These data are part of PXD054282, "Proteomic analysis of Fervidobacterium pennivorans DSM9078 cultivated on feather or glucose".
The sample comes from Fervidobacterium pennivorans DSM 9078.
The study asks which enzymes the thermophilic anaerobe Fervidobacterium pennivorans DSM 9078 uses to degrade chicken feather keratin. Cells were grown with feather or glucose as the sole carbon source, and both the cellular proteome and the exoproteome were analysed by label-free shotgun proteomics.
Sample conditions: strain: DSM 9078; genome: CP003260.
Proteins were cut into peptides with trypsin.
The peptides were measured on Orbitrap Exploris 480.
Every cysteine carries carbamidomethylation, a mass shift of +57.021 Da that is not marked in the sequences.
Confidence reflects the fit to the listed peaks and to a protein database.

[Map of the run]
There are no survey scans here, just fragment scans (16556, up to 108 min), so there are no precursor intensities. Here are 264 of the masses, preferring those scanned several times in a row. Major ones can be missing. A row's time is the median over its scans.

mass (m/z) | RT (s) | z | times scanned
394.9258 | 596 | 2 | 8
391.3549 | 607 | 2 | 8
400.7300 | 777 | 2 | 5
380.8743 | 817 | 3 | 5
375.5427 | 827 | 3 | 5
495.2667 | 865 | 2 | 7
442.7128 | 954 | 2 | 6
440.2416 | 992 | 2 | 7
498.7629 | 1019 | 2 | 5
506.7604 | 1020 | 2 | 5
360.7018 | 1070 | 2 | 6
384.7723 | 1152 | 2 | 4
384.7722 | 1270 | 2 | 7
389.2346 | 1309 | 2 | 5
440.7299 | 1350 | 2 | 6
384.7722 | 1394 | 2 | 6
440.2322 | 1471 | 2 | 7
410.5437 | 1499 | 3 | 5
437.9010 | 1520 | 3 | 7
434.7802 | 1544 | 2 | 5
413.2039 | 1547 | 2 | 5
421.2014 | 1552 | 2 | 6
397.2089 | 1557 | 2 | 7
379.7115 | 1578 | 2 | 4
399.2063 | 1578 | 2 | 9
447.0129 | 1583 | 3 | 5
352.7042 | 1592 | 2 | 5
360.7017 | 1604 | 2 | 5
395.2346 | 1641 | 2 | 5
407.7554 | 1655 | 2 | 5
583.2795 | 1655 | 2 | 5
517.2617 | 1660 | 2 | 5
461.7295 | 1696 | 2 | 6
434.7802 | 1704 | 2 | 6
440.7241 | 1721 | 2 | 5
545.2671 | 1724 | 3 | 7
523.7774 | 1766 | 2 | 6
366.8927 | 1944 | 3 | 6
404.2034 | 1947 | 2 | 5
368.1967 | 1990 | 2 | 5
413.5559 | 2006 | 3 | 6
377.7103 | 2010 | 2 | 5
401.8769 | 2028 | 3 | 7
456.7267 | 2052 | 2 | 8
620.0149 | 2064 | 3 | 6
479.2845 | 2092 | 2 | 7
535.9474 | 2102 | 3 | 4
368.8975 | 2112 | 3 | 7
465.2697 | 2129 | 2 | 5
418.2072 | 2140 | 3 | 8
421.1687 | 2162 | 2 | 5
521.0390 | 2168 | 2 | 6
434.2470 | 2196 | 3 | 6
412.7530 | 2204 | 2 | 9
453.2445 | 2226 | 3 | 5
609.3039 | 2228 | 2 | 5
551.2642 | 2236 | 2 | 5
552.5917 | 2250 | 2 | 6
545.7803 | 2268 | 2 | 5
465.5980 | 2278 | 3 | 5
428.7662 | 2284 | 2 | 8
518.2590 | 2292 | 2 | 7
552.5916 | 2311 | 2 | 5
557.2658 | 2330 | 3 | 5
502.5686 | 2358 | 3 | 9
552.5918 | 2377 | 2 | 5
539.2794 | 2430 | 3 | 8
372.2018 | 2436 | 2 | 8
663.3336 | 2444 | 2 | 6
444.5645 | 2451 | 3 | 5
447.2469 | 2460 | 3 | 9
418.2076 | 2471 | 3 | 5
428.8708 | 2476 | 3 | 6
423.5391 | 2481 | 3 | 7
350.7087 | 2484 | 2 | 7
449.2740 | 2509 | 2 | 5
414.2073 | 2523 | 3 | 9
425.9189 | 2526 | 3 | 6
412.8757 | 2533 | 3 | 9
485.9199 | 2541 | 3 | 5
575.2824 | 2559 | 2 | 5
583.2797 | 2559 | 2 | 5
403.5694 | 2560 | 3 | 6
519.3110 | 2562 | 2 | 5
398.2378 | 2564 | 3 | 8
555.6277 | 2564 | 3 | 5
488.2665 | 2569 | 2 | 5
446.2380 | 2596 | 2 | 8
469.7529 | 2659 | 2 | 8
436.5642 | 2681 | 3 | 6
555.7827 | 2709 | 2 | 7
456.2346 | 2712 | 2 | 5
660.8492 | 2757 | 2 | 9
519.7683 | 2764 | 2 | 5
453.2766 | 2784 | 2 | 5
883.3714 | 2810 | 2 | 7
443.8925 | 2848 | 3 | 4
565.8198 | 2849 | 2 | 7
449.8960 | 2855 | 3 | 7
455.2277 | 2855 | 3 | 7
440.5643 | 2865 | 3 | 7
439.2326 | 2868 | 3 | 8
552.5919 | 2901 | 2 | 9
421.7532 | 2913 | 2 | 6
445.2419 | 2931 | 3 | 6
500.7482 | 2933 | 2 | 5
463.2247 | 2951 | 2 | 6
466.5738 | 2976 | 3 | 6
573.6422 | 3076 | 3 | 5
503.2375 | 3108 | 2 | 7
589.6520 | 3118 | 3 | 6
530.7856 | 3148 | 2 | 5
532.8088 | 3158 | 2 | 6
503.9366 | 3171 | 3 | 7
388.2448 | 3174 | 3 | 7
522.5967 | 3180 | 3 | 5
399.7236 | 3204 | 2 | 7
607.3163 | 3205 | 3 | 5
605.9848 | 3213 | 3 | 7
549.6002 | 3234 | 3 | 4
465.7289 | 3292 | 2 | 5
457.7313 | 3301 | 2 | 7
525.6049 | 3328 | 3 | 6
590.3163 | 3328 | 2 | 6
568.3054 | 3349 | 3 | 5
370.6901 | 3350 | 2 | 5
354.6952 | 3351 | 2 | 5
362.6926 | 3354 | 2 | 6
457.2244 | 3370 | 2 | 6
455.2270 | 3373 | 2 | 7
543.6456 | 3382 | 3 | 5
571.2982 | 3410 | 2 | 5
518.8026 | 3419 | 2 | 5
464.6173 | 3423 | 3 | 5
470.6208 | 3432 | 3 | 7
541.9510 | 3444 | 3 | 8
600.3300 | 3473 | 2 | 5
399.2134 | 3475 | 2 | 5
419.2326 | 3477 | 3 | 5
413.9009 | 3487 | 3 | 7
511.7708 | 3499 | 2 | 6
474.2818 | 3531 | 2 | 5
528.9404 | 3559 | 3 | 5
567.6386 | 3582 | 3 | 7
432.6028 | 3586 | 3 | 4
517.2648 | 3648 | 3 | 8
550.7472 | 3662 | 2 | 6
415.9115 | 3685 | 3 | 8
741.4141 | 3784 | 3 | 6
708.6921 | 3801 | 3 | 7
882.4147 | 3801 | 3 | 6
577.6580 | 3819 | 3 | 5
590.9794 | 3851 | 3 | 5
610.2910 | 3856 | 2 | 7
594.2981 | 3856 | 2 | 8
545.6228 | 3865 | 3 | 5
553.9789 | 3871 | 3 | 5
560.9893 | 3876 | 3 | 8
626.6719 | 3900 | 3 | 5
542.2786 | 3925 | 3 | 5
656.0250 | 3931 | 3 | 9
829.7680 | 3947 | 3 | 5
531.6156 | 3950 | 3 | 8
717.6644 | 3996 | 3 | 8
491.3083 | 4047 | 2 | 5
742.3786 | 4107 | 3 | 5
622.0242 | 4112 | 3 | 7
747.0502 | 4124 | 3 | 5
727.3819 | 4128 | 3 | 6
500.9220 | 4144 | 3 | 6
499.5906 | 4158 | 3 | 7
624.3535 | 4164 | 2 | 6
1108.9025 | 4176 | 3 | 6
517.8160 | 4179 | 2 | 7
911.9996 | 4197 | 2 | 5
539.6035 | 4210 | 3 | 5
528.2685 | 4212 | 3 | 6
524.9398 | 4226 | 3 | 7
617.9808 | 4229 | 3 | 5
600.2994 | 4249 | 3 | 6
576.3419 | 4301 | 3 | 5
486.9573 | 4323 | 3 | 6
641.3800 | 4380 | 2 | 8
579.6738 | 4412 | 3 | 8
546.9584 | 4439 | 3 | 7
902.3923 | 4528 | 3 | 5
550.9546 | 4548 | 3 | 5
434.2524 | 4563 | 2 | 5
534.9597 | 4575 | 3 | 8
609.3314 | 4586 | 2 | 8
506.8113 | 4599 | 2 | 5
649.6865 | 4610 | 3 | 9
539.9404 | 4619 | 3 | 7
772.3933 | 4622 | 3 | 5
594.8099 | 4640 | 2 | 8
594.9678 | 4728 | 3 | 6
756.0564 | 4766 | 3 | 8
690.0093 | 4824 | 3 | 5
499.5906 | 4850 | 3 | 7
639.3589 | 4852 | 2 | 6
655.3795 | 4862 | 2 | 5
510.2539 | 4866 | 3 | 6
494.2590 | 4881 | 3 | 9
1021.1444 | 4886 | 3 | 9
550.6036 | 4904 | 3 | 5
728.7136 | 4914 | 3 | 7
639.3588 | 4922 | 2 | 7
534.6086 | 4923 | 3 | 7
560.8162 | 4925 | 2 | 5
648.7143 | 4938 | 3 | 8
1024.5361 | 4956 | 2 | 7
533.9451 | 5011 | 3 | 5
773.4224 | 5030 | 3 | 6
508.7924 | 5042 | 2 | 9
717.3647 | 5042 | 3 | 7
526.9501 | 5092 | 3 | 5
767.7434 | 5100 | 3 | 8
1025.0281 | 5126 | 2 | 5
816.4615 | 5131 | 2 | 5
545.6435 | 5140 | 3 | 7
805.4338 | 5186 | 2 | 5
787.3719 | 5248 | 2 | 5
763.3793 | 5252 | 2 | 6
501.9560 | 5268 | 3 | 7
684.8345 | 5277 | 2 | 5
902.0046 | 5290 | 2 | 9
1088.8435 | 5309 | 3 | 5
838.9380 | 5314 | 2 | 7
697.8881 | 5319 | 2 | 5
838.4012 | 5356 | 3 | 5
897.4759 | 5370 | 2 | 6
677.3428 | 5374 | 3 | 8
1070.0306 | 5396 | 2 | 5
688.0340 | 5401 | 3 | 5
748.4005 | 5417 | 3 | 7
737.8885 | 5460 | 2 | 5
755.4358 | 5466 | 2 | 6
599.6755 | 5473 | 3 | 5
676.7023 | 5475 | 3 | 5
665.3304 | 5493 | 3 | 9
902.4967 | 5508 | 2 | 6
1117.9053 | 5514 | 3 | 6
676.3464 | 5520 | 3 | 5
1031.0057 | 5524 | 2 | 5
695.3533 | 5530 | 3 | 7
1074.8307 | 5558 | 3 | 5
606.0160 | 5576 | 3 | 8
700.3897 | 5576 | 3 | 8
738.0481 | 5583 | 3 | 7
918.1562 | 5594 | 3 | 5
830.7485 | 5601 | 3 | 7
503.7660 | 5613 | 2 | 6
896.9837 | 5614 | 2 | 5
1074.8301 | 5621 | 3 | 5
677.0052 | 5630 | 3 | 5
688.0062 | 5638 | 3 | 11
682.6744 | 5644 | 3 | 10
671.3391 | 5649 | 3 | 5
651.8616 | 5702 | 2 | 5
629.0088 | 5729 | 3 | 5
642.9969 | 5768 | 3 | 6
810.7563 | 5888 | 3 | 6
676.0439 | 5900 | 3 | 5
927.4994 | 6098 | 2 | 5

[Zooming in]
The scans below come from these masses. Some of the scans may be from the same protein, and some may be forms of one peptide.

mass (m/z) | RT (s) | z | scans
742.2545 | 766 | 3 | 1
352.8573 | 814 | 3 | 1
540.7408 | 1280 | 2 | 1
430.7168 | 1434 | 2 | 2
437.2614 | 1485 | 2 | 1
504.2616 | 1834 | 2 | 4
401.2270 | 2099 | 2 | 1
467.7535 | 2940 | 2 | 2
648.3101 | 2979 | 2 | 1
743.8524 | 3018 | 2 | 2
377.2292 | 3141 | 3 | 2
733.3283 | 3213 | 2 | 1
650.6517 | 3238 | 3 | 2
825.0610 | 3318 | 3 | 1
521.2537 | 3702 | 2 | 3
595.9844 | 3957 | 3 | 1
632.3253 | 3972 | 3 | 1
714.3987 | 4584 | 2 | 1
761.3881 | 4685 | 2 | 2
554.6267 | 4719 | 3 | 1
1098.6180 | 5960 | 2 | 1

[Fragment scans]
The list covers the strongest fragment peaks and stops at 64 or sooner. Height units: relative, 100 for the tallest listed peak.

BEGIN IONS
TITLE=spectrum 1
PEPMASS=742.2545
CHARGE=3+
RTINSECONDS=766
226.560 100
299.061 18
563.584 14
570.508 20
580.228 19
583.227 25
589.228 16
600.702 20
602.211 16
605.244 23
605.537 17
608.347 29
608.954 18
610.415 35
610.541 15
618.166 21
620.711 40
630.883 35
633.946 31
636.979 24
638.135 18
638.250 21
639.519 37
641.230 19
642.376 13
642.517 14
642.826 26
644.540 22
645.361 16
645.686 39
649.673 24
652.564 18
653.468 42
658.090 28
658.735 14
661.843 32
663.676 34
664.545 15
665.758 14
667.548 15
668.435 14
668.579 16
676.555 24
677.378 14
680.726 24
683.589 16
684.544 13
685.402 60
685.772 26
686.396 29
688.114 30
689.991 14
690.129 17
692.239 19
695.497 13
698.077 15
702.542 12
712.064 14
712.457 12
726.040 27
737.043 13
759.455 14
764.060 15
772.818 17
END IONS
Ions assigned: none
Top hit: unknown

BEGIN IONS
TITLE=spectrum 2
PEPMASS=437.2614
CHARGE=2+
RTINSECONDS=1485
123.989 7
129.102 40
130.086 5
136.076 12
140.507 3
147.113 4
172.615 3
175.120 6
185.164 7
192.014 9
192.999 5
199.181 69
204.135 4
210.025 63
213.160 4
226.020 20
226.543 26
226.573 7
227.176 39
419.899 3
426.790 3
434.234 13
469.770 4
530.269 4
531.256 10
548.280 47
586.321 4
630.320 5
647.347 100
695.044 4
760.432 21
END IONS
Ions assigned: 175.120 y1 | 434.234 y4 | 548.280 y5 | 647.347 y6 | 760.432 y7 | 227.176 b2 | 530.269 y5-H2O | 531.256 y5-NH3 | 630.320 y6-NH3 | 199.181 a2 | 185.164 internal LV-CO | 213.160 internal LV
Top hit: ILVNTTGR
Reliability: confident, 99%

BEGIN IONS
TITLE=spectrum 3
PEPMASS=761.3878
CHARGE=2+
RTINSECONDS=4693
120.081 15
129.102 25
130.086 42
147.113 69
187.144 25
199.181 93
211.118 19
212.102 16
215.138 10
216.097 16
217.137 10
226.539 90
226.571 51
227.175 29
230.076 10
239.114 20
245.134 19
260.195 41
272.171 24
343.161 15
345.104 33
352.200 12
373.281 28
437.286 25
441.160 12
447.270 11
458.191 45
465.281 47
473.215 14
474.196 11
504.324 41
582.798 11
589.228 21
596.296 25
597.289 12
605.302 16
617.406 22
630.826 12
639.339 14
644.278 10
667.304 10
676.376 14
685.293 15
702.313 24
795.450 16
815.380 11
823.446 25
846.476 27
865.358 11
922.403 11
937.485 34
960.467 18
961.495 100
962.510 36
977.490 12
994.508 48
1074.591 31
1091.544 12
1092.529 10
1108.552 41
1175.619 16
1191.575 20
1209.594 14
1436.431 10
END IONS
Ions assigned: none
Top hit: none found
Part of the spectrum fits: IITHPNFNGNTLDNDIMLIK (3+, m/z 761.73): 147.113 y1 | 227.175 b2 | 260.195 y2 | 373.281 y3 | 465.281 b4 | 504.324 y4 | 617.406 y5 | 676.376 b6 | 823.446 b7 | 846.476 y7 | 937.485 b8 | 994.508 b9 | 1074.591 y9 | 1108.552 b10 | 1209.594 b11

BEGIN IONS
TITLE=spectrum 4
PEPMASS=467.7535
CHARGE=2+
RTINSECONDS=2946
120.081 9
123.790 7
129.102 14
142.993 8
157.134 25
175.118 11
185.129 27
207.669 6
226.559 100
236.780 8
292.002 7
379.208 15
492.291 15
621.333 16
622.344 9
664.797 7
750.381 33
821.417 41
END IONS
Ions assigned: 175.118 y1 | 379.208 y3 | 492.291 y4 | 621.333 y5 | 750.381 y6 | 821.417 y7 | 185.129 b2 | 157.134 a2 | 120.081 F immonium
Top hit: IAEELGFR
Reliability: confident, 99%

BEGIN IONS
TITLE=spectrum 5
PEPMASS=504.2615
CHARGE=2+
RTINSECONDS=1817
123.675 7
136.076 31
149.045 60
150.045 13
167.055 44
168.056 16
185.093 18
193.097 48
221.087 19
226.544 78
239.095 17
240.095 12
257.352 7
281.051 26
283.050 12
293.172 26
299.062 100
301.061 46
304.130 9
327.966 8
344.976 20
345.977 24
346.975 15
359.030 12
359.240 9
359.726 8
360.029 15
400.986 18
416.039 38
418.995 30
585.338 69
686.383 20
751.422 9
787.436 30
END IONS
Ions assigned: 359.240 y3 | 585.338 y5 | 293.172 y5(2+) | 686.383 y6 | 787.436 y7 | 304.130 b3-H2O | 193.097 a2 | 136.076 Y immonium
Top hit: GYTTPEAIR
Reliability: confident, 99%

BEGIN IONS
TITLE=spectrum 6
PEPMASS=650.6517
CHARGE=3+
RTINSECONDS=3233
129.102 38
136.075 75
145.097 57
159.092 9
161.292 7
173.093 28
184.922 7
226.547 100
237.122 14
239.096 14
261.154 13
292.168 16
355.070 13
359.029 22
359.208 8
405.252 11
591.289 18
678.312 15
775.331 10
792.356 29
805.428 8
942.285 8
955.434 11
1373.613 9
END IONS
Ions assigned: 261.154 y2 | 591.289 y5 | 678.312 y6 | 792.356 y7 | 955.434 y8 | 1373.613 y12 | 173.093 b2 | 129.102 y1-H2O | 775.331 y7-NH3 | 145.097 a2 | 292.168 internal YK | 405.252 internal YKI | 136.075 Y immonium | 159.092 W immonium
Top hit: TAYKIPGYTYNSSGWNK
Reliability: probable, 90%

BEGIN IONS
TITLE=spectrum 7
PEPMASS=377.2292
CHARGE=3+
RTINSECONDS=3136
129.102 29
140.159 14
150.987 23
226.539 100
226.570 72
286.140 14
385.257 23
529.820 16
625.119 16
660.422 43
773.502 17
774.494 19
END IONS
Ions assigned: 385.257 y3 | 660.422 y5 | 773.502 y6 | 529.820 y9(2+) | 286.140 internal GDI
Top hit: AGDILFKPLR
Reliability: probable, 90%

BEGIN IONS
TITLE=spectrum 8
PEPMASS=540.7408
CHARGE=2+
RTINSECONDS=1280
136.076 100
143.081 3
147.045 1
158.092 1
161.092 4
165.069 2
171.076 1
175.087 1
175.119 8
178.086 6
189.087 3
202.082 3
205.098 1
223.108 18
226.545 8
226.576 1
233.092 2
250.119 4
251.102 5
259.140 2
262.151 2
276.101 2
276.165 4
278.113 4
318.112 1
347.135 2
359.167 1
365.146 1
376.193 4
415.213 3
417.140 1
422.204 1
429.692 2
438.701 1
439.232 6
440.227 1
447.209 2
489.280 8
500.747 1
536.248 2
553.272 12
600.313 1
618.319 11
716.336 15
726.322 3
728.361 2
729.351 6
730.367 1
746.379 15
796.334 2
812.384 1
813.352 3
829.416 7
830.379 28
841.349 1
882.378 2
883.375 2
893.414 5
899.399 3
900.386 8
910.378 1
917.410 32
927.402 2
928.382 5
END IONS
Ions assigned: 175.119 y1 | 276.165 y2 | 439.232 y3 | 553.272 y4 | 716.336 y5 | 830.379 y6 | 917.410 y7 | 251.102 b2 | 365.146 b3 | 158.092 y1-NH3 | 259.140 y2-NH3 | 422.204 y3-NH3 | 536.248 y4-NH3 | 813.352 y6-NH3 | 899.399 y7-H2O | 900.386 y7-NH3 | 233.092 b2-H2O | 347.135 b3-H2O | 223.108 a2 | 202.082 internal SN | 250.119 internal NY-CO | 278.113 internal NY | 136.076 Y immonium
Top hit: YSNYNYTR
Reliability: confident, 99%

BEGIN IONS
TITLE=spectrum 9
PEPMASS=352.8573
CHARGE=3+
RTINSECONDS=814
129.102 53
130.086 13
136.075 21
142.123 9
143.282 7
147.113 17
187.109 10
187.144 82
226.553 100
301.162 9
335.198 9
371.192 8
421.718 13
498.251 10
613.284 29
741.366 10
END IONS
Ions assigned: 147.113 y1 | 335.198 y3 | 498.251 y4 | 613.284 y5 | 741.366 y6 | 371.192 y6(2+) | 421.718 y7(2+) | 129.102 y1-H2O | 130.086 y1-NH3 | 187.144 a2 | 136.075 Y immonium
Top hit: TITKDYSTK
Reliability: confident, 99%

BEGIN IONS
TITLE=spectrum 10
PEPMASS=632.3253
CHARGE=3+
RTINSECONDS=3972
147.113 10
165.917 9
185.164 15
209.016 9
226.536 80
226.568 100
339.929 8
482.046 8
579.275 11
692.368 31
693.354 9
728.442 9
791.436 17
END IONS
Ions assigned: 147.113 y1 | 579.275 y5 | 692.368 y6 | 791.436 y7 | 185.164 a2
Top hit: IVSM[Oxidation]SLGGSGAQVLM[Oxidation]DAVK
Reliability: possible, 60%
Competing matches: another sequence or form (possible, 40%)

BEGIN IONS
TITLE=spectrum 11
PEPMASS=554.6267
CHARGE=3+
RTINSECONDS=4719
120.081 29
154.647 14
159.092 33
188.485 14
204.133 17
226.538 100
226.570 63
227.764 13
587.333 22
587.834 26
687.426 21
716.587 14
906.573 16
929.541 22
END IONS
Ions assigned: 204.133 y2 | 687.426 y6 | 929.541 y8 | 587.333 y10(2+) | 120.081 F immonium | 159.092 W immonium | 587.834 y10(2+) 13C
Top hit: WTSNPFELVIRDGK
Reliability: probable, 90%

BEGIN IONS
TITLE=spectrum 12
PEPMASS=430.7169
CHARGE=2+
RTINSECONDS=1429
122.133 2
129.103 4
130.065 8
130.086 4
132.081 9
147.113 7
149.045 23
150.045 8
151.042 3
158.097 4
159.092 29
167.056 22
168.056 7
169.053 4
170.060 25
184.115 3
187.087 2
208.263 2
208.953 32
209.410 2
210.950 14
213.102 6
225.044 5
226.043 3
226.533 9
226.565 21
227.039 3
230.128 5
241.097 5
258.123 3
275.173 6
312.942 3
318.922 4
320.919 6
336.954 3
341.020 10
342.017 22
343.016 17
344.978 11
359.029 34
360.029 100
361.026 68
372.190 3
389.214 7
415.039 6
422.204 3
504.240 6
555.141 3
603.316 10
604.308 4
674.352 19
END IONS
Ions assigned: 147.113 y1 | 275.173 y3 | 389.214 y4 | 504.240 y5 | 603.316 y6 | 674.352 y7 | 258.123 b2 | 129.103 y1-H2O | 130.086 y1-NH3 | 372.190 y4-NH3 | 230.128 a2 | 422.204 prec-NH3(2+) | 159.092 W immonium
Top hit: WAVDNGAK
Reliability: confident, 99%

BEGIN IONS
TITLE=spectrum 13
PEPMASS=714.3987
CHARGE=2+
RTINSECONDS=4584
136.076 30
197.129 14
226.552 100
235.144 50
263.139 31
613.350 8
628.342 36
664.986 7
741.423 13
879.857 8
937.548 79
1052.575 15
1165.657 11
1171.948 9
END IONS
Ions assigned: 628.342 y5 | 741.423 y6 | 937.548 y8 | 1052.575 y9 | 1165.657 y10 | 263.139 b2 | 235.144 a2 | 197.129 internal PV | 136.076 Y immonium
Top hit: YVIDPVIPENLR
Reliability: probable, 90%

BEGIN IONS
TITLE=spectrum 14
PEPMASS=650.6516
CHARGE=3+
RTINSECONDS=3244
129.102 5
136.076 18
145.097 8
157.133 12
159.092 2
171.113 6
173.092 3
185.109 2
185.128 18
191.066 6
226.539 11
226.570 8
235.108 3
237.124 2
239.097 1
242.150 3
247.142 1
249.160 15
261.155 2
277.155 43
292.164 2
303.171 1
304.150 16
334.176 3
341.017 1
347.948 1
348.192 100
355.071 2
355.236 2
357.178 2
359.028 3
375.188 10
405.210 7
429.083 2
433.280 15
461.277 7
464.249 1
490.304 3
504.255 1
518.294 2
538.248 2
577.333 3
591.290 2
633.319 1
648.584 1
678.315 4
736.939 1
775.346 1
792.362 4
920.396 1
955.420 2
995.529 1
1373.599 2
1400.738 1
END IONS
Same precursor as scan 6 and at about the same time. Recurring here: that scan's b2, y2, y5, y6, y7, y8 and y12.
Ions assigned: 261.155 y2 | 504.255 y4 | 591.290 y5 | 678.315 y6 | 792.362 y7 | 955.420 y8 | 1373.599 y12 | 173.092 b2 | 464.249 b4 | 577.333 b5 | 995.529 b9 | 129.102 y1-H2O | 775.346 y7-NH3 | 145.097 a2 | 136.076 Y immonium | 159.092 W immonium
Top hit: TAYKIPGYTYNSSGWNK
Reliability: probable, 90%

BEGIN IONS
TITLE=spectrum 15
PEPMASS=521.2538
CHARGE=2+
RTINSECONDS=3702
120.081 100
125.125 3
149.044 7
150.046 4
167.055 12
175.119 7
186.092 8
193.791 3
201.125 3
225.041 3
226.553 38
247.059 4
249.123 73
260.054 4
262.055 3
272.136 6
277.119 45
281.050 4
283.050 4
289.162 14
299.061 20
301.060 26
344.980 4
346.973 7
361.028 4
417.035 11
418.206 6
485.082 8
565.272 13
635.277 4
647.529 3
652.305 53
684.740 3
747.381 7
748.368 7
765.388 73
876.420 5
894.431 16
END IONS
Ions assigned: 175.119 y1 | 289.162 y2 | 418.206 y3 | 565.272 y4 | 652.305 y5 | 765.388 y6 | 894.431 y7 | 277.119 b2 | 272.136 y2-NH3 | 635.277 y5-NH3 | 747.381 y6-H2O | 748.368 y6-NH3 | 876.420 y7-H2O | 249.123 a2 | 201.125 internal LS | 120.081 F immonium
Top hit: FELSFENR
Reliability: confident, 99%

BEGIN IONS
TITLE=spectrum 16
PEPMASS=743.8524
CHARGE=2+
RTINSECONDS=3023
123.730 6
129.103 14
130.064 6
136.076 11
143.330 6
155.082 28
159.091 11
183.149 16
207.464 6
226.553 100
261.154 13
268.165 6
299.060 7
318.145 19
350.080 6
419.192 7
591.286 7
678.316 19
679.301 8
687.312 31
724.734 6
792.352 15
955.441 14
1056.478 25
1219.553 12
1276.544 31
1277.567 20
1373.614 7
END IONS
Relative to scan 14, the neutral mass is about 463.24 Da lighter. Shared peaks include scan 14's y2, y5, y6, y7, y8 and y12.
Ions assigned: 261.154 y2 | 591.286 y5 | 678.316 y6 | 792.352 y7 | 955.441 y8 | 1056.478 y9 | 1219.553 y10 | 1276.544 y11 | 1373.614 y12 | 687.312 y12(2+) | 268.165 b3 | 129.103 y1-H2O | 183.149 a2 | 155.082 internal PG | 318.145 internal PGY | 419.192 internal PGYT | 136.076 Y immonium | 159.091 W immonium
Top hit: IPGYTYNSSGWNK
Reliability: confident, 99%

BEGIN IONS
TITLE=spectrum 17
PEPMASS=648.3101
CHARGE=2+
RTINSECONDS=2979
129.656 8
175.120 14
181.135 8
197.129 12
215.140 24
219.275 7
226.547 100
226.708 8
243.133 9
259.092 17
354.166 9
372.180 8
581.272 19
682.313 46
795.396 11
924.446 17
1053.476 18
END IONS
Ions assigned: 175.120 y1 | 581.272 y5 | 682.313 y6 | 795.396 y7 | 924.446 y8 | 1053.476 y9 | 243.133 b2 | 372.180 b3 | 354.166 b3-H2O | 215.140 a2 | 259.092 internal EE
Top hit: ELEEITGAYDR
Reliability: confident, 99%

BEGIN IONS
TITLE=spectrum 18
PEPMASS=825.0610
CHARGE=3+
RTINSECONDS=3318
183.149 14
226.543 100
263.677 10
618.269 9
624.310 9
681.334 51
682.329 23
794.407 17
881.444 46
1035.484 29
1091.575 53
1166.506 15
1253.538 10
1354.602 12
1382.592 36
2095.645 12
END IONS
Ions assigned: 624.310 y6 | 681.334 y7 | 794.407 y8 | 881.444 y9 | 1091.575 y11 | 1035.484 b8 | 1166.506 b9 | 1253.538 b10 | 1382.592 b11 | 618.269 b10-H2O(2+)
Top hit: IYREETQDMSEPISIGGGTYAR
Reliability: probable, 90%

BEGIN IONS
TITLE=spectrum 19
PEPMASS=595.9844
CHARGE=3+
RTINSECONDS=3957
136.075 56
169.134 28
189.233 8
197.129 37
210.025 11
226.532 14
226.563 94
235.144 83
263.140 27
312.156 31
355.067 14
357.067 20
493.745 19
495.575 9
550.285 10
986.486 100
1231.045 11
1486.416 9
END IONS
Ions assigned: 986.486 y8 | 493.745 y8(2+) | 550.285 y9(2+) | 263.140 b2 | 235.144 a2 | 169.134 internal PV-CO | 197.129 internal PV | 312.156 internal DPV | 136.075 Y immonium
Top hit: YVIDPVIPENLRDDK
Reliability: possible, 60%
Competing matches: another sequence or form (possible, 40%)

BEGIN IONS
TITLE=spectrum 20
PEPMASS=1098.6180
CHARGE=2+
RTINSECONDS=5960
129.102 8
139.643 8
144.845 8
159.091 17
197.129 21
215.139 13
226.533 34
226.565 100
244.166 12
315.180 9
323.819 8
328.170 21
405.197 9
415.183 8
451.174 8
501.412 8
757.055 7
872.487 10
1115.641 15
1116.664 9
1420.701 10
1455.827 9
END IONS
Ions assigned: 244.166 y2 | 1115.641 y10 | 415.183 b4 | 129.102 y1-H2O
Top hit: EGDLVNLGIGLPTLVANYIPK
Reliability: possible, 60%
Competing matches: another sequence or form (possible, 40%)

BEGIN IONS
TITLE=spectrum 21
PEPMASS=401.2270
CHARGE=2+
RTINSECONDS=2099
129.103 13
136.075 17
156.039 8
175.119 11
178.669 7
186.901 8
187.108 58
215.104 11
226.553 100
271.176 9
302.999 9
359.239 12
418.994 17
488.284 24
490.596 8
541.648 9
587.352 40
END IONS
Ions assigned: 175.119 y1 | 359.239 y3 | 488.284 y4 | 587.352 y5 | 215.104 b2 | 271.176 y2-NH3 | 187.108 a2
Top hit: DVVEAIR
Reliability: confident, 99%

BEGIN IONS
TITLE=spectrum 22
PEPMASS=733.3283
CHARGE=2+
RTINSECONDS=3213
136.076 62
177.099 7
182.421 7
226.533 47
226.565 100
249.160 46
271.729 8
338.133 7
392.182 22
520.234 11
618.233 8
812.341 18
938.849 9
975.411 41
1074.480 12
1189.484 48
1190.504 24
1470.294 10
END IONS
Ions assigned: 520.234 y4 | 812.341 y6 | 975.411 y7 | 1074.480 y8 | 1189.484 y9 | 392.182 b3 | 249.160 a2 | 136.076 Y immonium
Top hit: YIDVYYEDTER
Reliability: confident, 99%

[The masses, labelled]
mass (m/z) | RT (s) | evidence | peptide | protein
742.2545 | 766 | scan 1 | unknown | -
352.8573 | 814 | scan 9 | TITKDYSTK | Dipeptidase, putative (H9UCS2)
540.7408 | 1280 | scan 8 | YSNYNYTR | Subtilisin-like serine protease (H9UCM0)
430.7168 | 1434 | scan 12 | WAVDNGAK | Subtilisin-like serine protease (H9UCM0)
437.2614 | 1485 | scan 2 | ILVNTTGR | metK
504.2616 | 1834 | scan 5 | GYTTPEAIR | Subtilisin-like serine protease (H9UCM0)
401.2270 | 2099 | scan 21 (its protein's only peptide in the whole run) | DVVEAIR | acpP (rests on one peptide)
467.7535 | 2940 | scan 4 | IAEELGFR | Dipeptidase, putative (H9UCS2)
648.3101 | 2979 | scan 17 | ELEEITGAYDR | CheY-like receiver domain-containing protein (H9UD14)
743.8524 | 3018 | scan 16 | IPGYTYNSSGWNK | Subtilisin-like serine protease (H9UCM0)
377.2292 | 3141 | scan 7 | AGDILFKPLR | Transcriptional regulator/sugar kinase (H9UAC4)
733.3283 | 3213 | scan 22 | YIDVYYEDTER | CheY-like receiver domain-containing protein (H9UD14)
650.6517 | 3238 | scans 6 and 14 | TAYKIPGYTYNSSGWNK | Subtilisin-like serine protease (H9UCM0)
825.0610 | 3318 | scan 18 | IYREETQDMSEPISIGGGTYAR | Dipeptidase, putative (H9UCS2)
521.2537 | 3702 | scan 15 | FELSFENR | DUF5723 domain-containing protein (H9UCQ4)
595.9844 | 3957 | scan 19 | YVIDPVIPENLRDDK (uncertain) | metK, if the peptide is right
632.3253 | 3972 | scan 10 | IVSM[Oxidation]SLGGSGAQVLM[Oxidation]DAVK (uncertain) | Subtilisin-like serine protease (H9UCM0), if the peptide is right
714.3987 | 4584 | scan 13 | YVIDPVIPENLR | metK
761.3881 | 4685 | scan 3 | unknown | -
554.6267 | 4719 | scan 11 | WTSNPFELVIRDGK | Dipeptidase, putative (H9UCS2)
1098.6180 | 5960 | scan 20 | EGDLVNLGIGLPTLVANYIPK (uncertain) | 3-oxoacid CoA-transferase, B subunit (H9UAY2), if the peptide is right

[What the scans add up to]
- Scans 2 and 13: 2 peptides of S-adenosylmethionine synthase (metK, H9UAG0). These scans cover residues 217-228 and 234-241 of its 396 residues. Scan 19 may belong here too.
- Scans 4, 9, 11 and 18: 4 peptides of Dipeptidase, putative (Ferpe_1227, H9UCS2). These scans cover residues 56-63, 100-113, 199-207 and 394-415 of its 463 residues.
- Scans 5, 6, 8, 12, 14 and 16: 5 peptides of Subtilisin-like serine protease (Ferpe_1165, H9UCM0). These scans cover residues 243-250, 314-321, 394-402 and 408-424 of its 439 residues. Scan 10 may belong here too.
- Scans 17 and 22: 2 peptides of CheY-like receiver domain-containing protein (Ferpe_1330, H9UD14). These scans cover residues 230-240 and 300-310 of its 436 residues.